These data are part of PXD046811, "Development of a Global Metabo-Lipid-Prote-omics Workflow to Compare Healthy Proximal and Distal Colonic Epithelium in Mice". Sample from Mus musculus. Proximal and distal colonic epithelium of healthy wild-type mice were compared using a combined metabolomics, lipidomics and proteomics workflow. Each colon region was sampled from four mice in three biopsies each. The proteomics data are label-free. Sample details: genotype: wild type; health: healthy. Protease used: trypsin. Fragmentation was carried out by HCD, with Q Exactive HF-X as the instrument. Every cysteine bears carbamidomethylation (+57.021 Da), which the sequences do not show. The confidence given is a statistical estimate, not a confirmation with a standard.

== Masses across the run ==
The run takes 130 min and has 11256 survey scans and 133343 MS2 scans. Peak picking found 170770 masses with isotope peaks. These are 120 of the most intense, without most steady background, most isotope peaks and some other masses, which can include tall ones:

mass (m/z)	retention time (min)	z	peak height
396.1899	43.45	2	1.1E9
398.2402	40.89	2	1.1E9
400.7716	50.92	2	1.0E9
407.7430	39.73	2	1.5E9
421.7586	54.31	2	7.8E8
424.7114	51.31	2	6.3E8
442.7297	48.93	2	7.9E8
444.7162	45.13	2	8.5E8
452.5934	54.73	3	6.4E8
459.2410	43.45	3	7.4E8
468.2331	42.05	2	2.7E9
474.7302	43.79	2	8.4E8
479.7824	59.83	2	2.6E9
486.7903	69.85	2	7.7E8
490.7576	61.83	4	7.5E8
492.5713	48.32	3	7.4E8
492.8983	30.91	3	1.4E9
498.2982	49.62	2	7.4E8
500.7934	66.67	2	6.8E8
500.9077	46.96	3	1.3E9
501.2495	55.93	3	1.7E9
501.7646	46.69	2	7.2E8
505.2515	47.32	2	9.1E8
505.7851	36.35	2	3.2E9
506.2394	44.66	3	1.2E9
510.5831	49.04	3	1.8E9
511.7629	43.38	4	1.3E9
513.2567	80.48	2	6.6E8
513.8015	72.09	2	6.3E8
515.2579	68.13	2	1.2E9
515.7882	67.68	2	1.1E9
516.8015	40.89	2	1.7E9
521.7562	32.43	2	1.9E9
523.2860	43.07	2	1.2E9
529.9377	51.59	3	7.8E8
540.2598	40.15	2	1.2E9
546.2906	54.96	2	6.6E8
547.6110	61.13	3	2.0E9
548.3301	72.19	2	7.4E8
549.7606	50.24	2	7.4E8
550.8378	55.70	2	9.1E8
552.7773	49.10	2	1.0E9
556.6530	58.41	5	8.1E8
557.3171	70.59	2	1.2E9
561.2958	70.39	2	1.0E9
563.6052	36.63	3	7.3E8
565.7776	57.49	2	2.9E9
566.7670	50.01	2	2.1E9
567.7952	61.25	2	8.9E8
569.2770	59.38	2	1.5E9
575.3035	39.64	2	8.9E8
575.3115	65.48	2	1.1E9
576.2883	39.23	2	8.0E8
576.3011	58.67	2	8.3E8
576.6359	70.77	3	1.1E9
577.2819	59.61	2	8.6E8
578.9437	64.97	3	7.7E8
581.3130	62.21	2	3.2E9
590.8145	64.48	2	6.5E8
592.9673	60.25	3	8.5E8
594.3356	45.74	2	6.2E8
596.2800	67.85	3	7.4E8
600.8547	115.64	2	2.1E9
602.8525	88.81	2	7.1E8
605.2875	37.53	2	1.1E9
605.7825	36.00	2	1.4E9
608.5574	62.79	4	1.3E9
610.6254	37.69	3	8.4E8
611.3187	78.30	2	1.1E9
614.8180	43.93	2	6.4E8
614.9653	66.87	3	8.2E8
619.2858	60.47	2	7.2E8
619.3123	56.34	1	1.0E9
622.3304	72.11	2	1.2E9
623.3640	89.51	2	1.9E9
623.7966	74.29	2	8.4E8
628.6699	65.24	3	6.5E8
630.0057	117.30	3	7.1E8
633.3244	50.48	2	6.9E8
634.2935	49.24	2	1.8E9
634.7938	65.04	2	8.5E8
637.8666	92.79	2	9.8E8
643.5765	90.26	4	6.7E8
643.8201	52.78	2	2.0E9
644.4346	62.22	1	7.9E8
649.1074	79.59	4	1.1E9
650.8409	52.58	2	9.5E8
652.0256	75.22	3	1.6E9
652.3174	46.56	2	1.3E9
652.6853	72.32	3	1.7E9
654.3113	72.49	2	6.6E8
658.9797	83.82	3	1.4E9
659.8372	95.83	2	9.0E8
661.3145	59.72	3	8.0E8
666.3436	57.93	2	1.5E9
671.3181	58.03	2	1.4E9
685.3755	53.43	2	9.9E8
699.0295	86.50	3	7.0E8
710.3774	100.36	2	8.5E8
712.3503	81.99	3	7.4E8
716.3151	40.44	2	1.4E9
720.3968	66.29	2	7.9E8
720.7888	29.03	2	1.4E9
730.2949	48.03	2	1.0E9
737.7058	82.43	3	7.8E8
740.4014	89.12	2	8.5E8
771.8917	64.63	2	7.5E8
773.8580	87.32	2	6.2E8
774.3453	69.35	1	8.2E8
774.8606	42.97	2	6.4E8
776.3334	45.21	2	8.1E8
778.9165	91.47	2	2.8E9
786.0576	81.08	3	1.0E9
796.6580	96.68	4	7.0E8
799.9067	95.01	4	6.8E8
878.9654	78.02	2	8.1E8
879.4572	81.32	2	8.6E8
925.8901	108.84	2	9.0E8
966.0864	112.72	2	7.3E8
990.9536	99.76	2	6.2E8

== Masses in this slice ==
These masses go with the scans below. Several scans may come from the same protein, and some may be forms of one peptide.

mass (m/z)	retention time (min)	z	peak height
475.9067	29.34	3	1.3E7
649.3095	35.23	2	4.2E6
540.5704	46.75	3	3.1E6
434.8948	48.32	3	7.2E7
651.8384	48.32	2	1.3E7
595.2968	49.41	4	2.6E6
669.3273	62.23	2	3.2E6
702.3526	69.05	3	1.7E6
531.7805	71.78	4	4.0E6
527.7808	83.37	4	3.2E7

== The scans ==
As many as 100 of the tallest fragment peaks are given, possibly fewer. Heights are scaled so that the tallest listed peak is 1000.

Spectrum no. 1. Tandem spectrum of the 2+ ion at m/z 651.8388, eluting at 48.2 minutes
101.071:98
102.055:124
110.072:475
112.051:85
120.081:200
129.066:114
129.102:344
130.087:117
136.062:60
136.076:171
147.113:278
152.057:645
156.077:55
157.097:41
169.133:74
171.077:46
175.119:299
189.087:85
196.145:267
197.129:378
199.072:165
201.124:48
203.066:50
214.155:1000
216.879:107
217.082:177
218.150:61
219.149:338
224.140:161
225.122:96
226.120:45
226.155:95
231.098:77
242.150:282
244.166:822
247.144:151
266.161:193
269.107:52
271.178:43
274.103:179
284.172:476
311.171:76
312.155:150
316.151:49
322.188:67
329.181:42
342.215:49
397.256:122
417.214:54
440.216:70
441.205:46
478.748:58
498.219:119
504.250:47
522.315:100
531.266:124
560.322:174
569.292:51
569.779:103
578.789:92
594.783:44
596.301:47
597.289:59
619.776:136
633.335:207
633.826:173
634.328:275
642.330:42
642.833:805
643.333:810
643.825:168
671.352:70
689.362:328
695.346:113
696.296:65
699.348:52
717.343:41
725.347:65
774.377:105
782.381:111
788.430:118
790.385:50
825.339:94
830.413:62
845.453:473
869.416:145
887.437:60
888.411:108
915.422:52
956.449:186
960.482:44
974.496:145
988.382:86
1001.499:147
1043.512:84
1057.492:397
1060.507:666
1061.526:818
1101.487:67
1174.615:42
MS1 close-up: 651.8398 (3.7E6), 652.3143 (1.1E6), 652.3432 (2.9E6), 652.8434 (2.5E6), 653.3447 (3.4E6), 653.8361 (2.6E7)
Putative peptide: QISEGVEYIHK - very high
From: Myosin light chain kinase, smooth muscle (Mylk, Q6PDN3)
Fragment ions: a1 = 101.071, Imm-E = 102.055, Imm-H = 110.072, y1-H2O = 129.102, y1-NH3 = 130.087, Imm-Y = 136.076, y1 = 147.113, internal-GV = 157.097, internal-SE-CO = 189.087, internal-SE-H2O = 199.072, internal-IS = 201.124, a2 = 214.155, internal-SE = 217.082, b2-H2O = 224.140, b2-NH3 = 225.122, b2 = 242.150, y2-H2O = 266.161, internal-SEG = 274.103, y2 = 284.172, b3-H2O = 311.171, b3-NH3 = 312.155, b3 = 329.181, y3 = 397.256, b4-H2O = 440.216, y8-H2O++ = 478.748, b5-NH3 = 498.219, y9++ = 531.266, y4 = 560.322, b10-H2O++ = 569.779, b10++ = 578.789, b6-H2O = 596.301, b6-NH3 = 597.289, parent-H2O++ = 642.833, parent-H2O++ isotope = 643.333, y5-H2O = 671.352, y5 = 689.362, b7-H2O = 725.347, y6 = 788.430, y7 = 845.453, b8-H2O = 888.411, y8 = 974.496, b9-H2O = 1001.499, y9-H2O = 1043.512, y9 = 1061.526, y10 = 1174.615
Probable second peptide in the scan: FVTSSSGSYGGVR, 2+, precursor 652.32. Ions: y1 = 175.119, b2 = 247.144, y7 = 695.346, y8 = 782.381, y9 = 869.416, y10 = 956.449, y11 = 1057.492

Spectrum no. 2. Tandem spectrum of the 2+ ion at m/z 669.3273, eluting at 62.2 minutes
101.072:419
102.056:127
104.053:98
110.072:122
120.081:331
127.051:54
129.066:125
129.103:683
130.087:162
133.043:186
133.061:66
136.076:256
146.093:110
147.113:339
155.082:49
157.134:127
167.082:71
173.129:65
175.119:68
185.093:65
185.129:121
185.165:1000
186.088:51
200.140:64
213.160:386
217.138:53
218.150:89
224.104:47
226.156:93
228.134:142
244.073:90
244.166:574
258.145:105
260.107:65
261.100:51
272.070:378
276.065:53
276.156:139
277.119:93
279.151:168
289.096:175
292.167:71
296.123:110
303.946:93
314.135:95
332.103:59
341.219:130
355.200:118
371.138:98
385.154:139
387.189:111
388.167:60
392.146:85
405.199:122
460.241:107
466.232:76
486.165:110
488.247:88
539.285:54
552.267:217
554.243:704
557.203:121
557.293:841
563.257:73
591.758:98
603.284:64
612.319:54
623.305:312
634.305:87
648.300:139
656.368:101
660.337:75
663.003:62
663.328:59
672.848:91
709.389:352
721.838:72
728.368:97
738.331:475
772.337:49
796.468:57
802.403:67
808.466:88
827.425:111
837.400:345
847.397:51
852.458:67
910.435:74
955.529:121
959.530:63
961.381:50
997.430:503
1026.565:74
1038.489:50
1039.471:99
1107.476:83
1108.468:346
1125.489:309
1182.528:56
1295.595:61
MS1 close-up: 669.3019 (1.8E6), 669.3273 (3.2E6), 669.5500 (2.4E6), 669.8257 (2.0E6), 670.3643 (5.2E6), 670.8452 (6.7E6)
Putative peptide: LVQCVDAFEEK - very high
From: Myosin light chain kinase, smooth muscle (Mylk, Q6PDN3)
Fragment ions: Imm-Q = 101.072, Imm-E = 102.056, Imm-F = 120.081, y1-H2O = 129.103, y1-NH3 = 130.087, Imm-C(cam) = 133.043, y1 = 147.113, a2 = 185.165, b2 = 213.160, y2-H2O = 258.145, y2 = 276.156, b3 = 341.219, y3-H2O = 387.189, internal-VQC = 388.167, y3 = 405.199, y4 = 552.267, y9-H2O++ = 554.243, y5 = 623.305, y6 = 738.331, y7 = 837.400, y8 = 997.430, y9-H2O = 1107.476, y9-NH3 = 1108.468, y9 = 1125.489
Probable second peptide in the scan: YKDSAQKDDMIFEDCGNVPSEPK, 4+, precursor 669.05. Ions: y2 = 244.166, b2 = 292.167, y4 = 460.241, y5 = 557.293, y8 = 827.425, b11 = 1295.595

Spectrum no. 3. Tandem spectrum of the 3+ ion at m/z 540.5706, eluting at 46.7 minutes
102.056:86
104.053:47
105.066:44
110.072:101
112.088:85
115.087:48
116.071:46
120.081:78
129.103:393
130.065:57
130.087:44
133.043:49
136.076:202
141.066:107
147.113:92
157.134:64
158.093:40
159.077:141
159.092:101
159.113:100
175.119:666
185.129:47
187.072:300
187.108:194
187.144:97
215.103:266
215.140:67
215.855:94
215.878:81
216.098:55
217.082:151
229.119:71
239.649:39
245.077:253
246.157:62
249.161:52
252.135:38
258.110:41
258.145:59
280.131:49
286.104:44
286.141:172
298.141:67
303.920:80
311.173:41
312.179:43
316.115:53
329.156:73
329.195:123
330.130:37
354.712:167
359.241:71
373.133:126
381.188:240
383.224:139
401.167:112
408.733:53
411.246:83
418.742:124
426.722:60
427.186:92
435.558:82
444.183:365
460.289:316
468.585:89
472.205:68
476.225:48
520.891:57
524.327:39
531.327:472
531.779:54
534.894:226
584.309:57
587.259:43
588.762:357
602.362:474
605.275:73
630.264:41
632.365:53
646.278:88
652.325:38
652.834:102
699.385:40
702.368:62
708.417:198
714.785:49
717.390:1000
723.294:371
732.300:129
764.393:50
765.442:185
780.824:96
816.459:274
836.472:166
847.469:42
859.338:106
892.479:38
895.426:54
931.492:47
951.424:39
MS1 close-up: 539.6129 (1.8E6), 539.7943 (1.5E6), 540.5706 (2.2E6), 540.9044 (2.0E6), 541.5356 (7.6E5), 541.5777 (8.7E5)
Putative peptide: RGDDWNDREWDR - very high
From: Serrate RNA effector molecule homolog (Srrt, Q99MR6)
Fragment ions: Imm-E = 102.056, Imm-R-NH3 = 112.088, y1-NH3 = 158.093, Imm-W = 159.092, y1 = 175.119, b3 = 329.156, y5++ = 381.188, b4 = 444.183, y3 = 476.225, parent-NH3+++ = 534.894, y4-H2O = 587.259, y8++ = 588.762, y4 = 605.275, b5 = 630.264, y9++ = 646.278, b11-NH3++ = 714.785, b11++ = 723.294, y11++ = 732.300, b7 = 859.338

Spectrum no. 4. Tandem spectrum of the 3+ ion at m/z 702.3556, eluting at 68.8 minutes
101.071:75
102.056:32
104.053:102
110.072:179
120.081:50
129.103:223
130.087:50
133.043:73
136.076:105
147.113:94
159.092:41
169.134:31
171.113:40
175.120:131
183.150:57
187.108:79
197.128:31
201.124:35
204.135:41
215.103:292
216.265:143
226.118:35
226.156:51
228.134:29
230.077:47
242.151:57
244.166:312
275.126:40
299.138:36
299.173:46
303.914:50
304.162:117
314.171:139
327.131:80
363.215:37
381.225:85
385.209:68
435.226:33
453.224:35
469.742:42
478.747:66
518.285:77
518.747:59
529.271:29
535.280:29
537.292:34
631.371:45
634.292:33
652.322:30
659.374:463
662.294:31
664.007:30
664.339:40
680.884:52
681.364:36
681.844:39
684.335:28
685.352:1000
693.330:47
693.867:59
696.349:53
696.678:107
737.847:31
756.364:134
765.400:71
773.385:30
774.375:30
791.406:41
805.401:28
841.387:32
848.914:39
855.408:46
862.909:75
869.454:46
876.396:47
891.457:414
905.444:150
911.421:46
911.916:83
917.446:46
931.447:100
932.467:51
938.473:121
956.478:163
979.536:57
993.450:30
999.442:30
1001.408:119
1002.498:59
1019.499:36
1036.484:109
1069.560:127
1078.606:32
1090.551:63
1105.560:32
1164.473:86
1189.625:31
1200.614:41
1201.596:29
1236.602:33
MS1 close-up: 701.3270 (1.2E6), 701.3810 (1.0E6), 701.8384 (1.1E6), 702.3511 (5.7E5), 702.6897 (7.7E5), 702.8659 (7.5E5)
Putative peptide: DNIRQEISIMNCLHHPK - high
From: Myosin light chain kinase, smooth muscle (Mylk, Q6PDN3)
Fragment ions: Imm-Q = 101.071, Imm-E = 102.056, Imm-M = 104.053, Imm-H = 110.072, y1-H2O = 129.103, y1-NH3 = 130.087, Imm-C(cam) = 133.043, y1 = 147.113, y2-H2O = 226.156, b2 = 230.077, y2 = 244.166, y3-H2O = 363.215, y3 = 381.225, b7++ = 435.226, y7++ = 453.224, b8-H2O++ = 469.742, b8++ = 478.747, y4 = 518.285, y8++ = 518.747, b9++ = 535.280, y5 = 631.371, y16+++ = 664.007, y16+++ isotope = 664.339, parent-H2O+++ = 696.349, parent-NH3+++ = 696.678, b12++ = 737.847, b6 = 756.364, y6-NH3 = 774.375, y6 = 791.406, b14++ = 862.909, b7 = 869.454, y7 = 905.444, b15++ = 931.447, y15++ = 938.473, b8 = 956.478, y8 = 1036.484, b9 = 1069.560, b10 = 1200.614, y10 = 1236.602

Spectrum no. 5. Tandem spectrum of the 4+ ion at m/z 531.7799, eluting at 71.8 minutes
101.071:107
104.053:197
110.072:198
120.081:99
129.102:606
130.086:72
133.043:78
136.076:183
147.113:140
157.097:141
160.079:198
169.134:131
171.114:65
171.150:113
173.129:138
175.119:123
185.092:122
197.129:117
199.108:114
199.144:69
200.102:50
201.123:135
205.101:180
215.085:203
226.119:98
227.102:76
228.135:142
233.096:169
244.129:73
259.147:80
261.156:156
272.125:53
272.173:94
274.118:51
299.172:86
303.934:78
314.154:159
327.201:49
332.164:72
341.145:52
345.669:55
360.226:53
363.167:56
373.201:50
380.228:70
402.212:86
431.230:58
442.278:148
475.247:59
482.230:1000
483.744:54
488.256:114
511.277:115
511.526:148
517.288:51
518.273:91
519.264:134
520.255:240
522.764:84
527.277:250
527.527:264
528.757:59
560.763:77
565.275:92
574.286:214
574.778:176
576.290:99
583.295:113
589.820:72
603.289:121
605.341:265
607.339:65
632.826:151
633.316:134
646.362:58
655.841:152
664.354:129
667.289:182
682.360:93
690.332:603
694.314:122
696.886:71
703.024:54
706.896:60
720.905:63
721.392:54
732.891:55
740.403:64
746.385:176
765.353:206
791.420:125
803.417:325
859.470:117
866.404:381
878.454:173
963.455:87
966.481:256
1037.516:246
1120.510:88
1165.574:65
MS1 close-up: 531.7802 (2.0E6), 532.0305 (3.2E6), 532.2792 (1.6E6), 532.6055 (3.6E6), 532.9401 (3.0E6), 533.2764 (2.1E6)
Putative peptide: QGIVHLDLKPENIM[+15.9949]CVNK - high
From: Myosin light chain kinase, smooth muscle (Mylk, Q6PDN3)
Fragment ions: a1 = 101.071, Imm-M = 104.053, Imm-H = 110.072, y1-H2O = 129.102, y1-NH3 = 130.086, Imm-C(cam) = 133.043, y1 = 147.113, y2-NH3 = 244.129, b5-H2O++ = 259.147, y2 = 261.156, b3 = 299.172, internal-PEN = 341.145, y3 = 360.226, b7-H2O++ = 373.201, b4-H2O = 380.228, b5-H2O = 517.288, b5-NH3 = 518.273, y4 = 520.255, parent-H2O++++ = 527.277, parent-NH3++++ = 527.527, y9++ = 560.763, y14+++ = 576.290, y5-CH4SO = 603.289, b11-NH3++ = 607.339, b12-NH3++ = 664.354, y5 = 667.289, b13-NH3++ = 720.905, b7-NH3 = 746.385, b8-NH3 = 859.470, y9 = 1120.510

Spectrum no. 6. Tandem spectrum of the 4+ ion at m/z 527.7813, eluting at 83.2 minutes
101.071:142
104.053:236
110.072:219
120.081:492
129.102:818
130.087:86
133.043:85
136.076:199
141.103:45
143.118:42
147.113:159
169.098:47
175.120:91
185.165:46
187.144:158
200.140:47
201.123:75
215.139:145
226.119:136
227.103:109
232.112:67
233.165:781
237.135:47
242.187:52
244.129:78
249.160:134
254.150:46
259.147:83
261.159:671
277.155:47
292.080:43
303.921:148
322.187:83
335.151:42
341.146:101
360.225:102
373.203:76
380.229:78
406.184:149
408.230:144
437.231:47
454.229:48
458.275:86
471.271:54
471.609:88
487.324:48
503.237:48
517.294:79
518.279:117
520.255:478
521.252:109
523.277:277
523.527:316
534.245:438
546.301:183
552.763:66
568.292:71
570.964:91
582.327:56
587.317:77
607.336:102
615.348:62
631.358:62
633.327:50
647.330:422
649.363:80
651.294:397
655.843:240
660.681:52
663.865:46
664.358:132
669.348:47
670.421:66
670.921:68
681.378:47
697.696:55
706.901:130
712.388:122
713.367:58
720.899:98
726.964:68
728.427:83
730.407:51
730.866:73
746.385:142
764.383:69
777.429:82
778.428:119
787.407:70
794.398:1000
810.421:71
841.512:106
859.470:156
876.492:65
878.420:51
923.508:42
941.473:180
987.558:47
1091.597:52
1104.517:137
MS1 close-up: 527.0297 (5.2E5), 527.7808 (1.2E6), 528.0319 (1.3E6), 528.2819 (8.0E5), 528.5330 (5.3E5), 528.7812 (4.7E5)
Against scan 5, this peptide measures about 15.99 Da lighter. Shared peaks include that scan's y1, y2, y3 and y4. Moved by the same mass, divided by the ion's charge: that scan's y5 to 651.294, y9 to 1104.517, y9++ to 552.763, y14+++ to 570.964.
Putative peptide: QGIVHLDLKPENIMCVNK - very high
From: Myosin light chain kinase, smooth muscle (Mylk, Q6PDN3)
Fragment ions: a1 = 101.071, Imm-M = 104.053, Imm-H = 110.072, y1-H2O = 129.102, y1-NH3 = 130.087, Imm-C(cam) = 133.043, y1 = 147.113, y2-NH3 = 244.129, b5-H2O++ = 259.147, y2 = 261.159, internal-PEN = 341.146, y3 = 360.225, b7-H2O++ = 373.203, b4-H2O = 380.229, internal-PENI = 454.229, y4-NH3 = 503.237, b5-H2O = 517.294, b5-NH3 = 518.279, y4 = 520.255, parent-H2O++++ = 523.277, parent-NH3++++ = 523.527, y9++ = 552.763, y14+++ = 570.964, b11-NH3++ = 607.336, b6-NH3 = 631.358, y5 = 651.294, y17+++ = 660.681, b12-H2O++ = 663.865, b12-NH3++ = 664.358, b13-NH3++ = 720.899, y12++ = 730.866, b7-NH3 = 746.385, y6 = 764.383, y13++ = 787.407, b8-NH3 = 859.470, b8 = 876.492, y7 = 878.420, b9-NH3 = 987.558, y9 = 1104.517

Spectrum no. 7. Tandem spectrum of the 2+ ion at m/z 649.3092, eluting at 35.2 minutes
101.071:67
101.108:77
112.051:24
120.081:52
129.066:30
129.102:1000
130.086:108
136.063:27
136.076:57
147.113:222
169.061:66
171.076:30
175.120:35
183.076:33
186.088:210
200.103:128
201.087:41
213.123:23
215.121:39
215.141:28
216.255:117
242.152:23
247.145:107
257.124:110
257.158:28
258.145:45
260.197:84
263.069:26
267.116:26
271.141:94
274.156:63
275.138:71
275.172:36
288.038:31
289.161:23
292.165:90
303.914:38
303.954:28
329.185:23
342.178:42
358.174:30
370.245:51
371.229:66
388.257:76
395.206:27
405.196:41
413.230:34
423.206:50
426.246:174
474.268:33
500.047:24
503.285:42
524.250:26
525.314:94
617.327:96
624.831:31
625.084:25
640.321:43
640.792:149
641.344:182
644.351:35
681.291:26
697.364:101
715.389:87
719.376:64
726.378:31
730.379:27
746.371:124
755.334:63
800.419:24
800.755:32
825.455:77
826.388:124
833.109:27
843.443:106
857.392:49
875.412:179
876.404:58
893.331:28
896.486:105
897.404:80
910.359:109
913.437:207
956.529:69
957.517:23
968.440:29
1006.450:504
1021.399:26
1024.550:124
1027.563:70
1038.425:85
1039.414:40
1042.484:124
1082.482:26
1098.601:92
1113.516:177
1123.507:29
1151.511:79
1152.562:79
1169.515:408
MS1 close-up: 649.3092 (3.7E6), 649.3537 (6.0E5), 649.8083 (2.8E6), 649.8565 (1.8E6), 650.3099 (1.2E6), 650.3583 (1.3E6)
Putative peptide: KYMEENDQLK - very high
From: B-cell receptor-associated protein 31 (Bcap31, Q61335)
Fragment ions: Imm-Q = 101.071, a1 = 101.108, y1-H2O = 129.102, y1-NH3 = 130.086, Imm-Y = 136.076, y1 = 147.113, y2 = 260.197, b2-H2O = 274.156, b2-NH3 = 275.138, b2 = 292.165, y3-H2O = 370.245, y3-NH3 = 371.229, y3 = 388.257, a3 = 395.206, b3-H2O = 405.196, b3 = 423.206, y4 = 503.285, y5 = 617.327, parent-NH3++ = 640.792, b5 = 681.291, y6 = 746.371, y7-H2O = 857.392, y7 = 875.412, b7-NH3 = 893.331, b7 = 910.359, y8 = 1006.450, b8-NH3 = 1021.399, b8 = 1038.425, a9 = 1123.507, b9 = 1151.511, y9 = 1169.515
Probable second peptide in the scan: RLPEETVAQQK, 2+, precursor 649.86. Ions: y2 = 275.172, y4 = 474.268, b6 = 726.378, b8 = 896.486, b9 = 1024.550

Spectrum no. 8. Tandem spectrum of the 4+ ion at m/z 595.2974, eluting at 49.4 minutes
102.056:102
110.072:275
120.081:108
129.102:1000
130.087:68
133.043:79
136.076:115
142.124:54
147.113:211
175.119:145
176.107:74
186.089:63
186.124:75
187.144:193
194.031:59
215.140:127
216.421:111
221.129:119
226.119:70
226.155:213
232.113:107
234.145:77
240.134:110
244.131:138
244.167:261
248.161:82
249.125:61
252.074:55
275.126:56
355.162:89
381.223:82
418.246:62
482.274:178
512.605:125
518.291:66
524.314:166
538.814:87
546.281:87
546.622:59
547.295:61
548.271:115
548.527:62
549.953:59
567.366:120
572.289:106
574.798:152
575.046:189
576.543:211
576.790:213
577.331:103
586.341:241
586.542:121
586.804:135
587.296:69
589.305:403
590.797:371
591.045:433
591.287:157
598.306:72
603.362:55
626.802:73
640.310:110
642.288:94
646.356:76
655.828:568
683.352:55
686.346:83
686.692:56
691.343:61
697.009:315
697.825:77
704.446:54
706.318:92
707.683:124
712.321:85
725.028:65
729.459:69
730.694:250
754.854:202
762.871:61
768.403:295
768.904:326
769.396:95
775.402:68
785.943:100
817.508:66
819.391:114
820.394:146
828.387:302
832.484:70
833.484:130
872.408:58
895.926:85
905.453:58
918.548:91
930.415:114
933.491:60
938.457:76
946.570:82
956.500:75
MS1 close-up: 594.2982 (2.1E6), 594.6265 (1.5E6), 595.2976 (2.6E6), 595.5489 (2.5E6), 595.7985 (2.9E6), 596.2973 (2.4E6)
Against scan 4, this peptide measures about 273.12 Da heavier. Recurring here: that scan's y1, y2, y3, y4 and y7.
Putative peptide: EKDNIRQEISIM[+15.9949]NCLHHPK - high
From: Myosin light chain kinase, smooth muscle (Mylk, Q6PDN3)
Fragment ions: a1 = 102.056, Imm-H = 110.072, y1-H2O = 129.102, y1-NH3 = 130.087, Imm-C(cam) = 133.043, y1 = 147.113, y2-H2O = 226.155, b2-H2O = 240.134, y2 = 244.167, b3-H2O = 355.162, y3 = 381.223, y4 = 518.291, parent-H2O++++ = 590.797, parent-NH3++++ = 591.045, b10-H2O++ = 598.306, y10++ = 626.802, y11++ = 683.352, y17+++ = 707.683, y7 = 905.453

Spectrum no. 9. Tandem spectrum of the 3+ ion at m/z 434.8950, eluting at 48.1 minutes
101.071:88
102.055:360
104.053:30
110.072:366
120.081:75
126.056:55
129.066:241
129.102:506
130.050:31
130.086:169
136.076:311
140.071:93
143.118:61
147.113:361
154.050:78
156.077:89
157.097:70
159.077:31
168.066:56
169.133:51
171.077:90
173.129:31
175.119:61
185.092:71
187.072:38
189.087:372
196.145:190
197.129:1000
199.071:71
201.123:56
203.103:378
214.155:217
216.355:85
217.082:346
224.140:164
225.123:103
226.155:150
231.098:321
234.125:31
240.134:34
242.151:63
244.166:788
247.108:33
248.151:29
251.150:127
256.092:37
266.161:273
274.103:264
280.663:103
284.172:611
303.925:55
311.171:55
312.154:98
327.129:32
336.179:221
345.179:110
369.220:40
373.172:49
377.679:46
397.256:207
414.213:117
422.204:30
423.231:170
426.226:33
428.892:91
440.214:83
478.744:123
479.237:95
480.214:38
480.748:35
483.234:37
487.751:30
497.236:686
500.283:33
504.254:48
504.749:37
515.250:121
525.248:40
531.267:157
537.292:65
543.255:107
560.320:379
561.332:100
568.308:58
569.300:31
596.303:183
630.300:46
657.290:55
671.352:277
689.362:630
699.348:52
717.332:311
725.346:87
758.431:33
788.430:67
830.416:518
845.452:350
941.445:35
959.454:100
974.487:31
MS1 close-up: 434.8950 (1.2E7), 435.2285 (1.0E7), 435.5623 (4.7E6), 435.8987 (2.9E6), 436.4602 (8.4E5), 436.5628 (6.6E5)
Same neutral mass as scan 1, in a different charge state and at about the same time. The peaks in common include that scan's y2, y3, y4, y5, y6, y7, y8 and y9++.
Putative peptide: QISEGVEYIHK - very high
From: Myosin light chain kinase, smooth muscle (Mylk, Q6PDN3)
Fragment ions: a1 = 101.071, Imm-E = 102.055, Imm-H = 110.072, y1-H2O = 129.102, y1-NH3 = 130.086, Imm-Y = 136.076, y1 = 147.113, internal-GV = 157.097, internal-EG-CO = 159.077, internal-IS-CO = 173.129, internal-EG = 187.072, internal-SE-CO = 189.087, internal-SE-H2O = 199.071, internal-IS = 201.123, a2 = 214.155, internal-SE = 217.082, b2-H2O = 224.140, b2-NH3 = 225.123, b2 = 242.151, internal-IH = 251.150, internal-SEG-H2O = 256.092, y2-H2O = 266.161, internal-SEG = 274.103, y4++ = 280.663, y2 = 284.172, b3-H2O = 311.171, b3-NH3 = 312.154, y5-H2O++ = 336.179, internal-SEGV = 373.172, y3 = 397.256, internal-YIH = 414.213, y7++ = 423.231, parent-H2O+++ = 428.892, b4-H2O = 440.214, y8-H2O++ = 478.744, y8-NH3++ = 479.237, y8++ = 487.751, b5-H2O = 497.236, b5 = 515.250, y9++ = 531.267, internal-EYIH = 543.255, y4 = 560.320, b6-H2O = 596.303, y5-H2O = 671.352, y5 = 689.362, b7-H2O = 725.346, y6 = 788.430, y7 = 845.452, y8 = 974.487

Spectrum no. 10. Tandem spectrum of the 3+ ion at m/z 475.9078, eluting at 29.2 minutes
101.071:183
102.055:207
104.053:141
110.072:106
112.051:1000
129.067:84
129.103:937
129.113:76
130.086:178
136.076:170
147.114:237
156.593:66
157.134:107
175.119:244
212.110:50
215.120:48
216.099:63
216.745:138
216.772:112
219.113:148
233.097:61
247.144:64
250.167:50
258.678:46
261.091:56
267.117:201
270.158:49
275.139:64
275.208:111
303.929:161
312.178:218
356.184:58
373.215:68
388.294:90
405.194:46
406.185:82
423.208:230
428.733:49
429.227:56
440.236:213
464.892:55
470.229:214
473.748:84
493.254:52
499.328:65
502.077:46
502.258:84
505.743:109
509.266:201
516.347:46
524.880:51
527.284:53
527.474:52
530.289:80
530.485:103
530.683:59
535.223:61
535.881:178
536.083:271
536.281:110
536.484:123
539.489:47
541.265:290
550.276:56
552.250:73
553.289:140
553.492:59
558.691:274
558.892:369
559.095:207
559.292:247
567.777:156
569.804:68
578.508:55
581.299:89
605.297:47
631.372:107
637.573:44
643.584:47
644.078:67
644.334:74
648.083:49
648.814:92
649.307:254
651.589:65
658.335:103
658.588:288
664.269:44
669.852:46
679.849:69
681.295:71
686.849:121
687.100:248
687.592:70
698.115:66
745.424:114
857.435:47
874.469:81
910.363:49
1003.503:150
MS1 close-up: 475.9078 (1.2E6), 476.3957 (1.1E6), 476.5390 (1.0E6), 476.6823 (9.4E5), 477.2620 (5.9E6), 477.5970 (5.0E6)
Against scan 7, this peptide measures about 128.10 Da heavier. The peaks in common include that scan's b3, b5, b7 and y1. Moved by the same mass: that scan's y2 to 388.294 (y3 here), y3 to 516.347 (y4 here), y4 to 631.372 (y5 here), y5 to 745.424 (y6 here), y6 to 874.469 (y7 here).
Putative peptide: KYMEENDQLKK - very high
From: B-cell receptor-associated protein 31 (Bcap31, Q61335)
Fragment ions: Imm-Q = 101.071, Imm-E = 102.055, Imm-M = 104.053, y1-H2O = 129.103, y1-NH3 = 130.086, Imm-Y = 136.076, y1 = 147.114, b3++ = 212.110, y4-NH3++ = 250.167, y4++ = 258.678, b2-NH3 = 275.139, y2 = 275.208, y6++ = 373.215, y3 = 388.294, b3-H2O = 405.194, b3-NH3 = 406.185, b3 = 423.208, y7-H2O++ = 428.733, y7-NH3++ = 429.227, parent-NH3+++ = 470.229, y8-H2O++ = 493.254, y4-NH3 = 499.328, y8++ = 502.258, y4 = 516.347, b4-NH3 = 535.223, b4 = 552.250, y9++ = 567.777, y5 = 631.372, y10++ = 649.307, b5-NH3 = 664.269, b5 = 681.295, y6 = 745.424, y7-NH3 = 857.435, y7 = 874.469, b7 = 910.363, y8 = 1003.503

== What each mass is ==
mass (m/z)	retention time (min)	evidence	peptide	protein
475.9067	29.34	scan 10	KYMEENDQLKK	Bcap31
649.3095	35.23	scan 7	KYMEENDQLK	Bcap31
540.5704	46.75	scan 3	RGDDWNDREWDR	Srrt
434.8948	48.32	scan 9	QISEGVEYIHK	Mylk
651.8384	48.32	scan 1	QISEGVEYIHK	Mylk
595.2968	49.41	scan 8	EKDNIRQEISIM[+15.9949]NCLHHPK	Mylk
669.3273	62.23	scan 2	LVQCVDAFEEK	Mylk
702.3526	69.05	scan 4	DNIRQEISIMNCLHHPK	Mylk
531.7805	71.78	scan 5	QGIVHLDLKPENIM[+15.9949]CVNK	Mylk
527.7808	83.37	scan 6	QGIVHLDLKPENIMCVNK	Mylk

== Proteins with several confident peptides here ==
- Scans 1, 2, 4, 5, 6, 8 and 9: 5 peptides of Myosin light chain kinase, smooth muscle (Mylk, Q6PDN3). These scans cover residues 1524-1553 and 1590-1618 of its 1941 residues.
- Scans 7 and 10: 2 peptides of B-cell receptor-associated protein 31 (Bcap31, Q61335). These scans cover residues 149-159 of its 245 residues.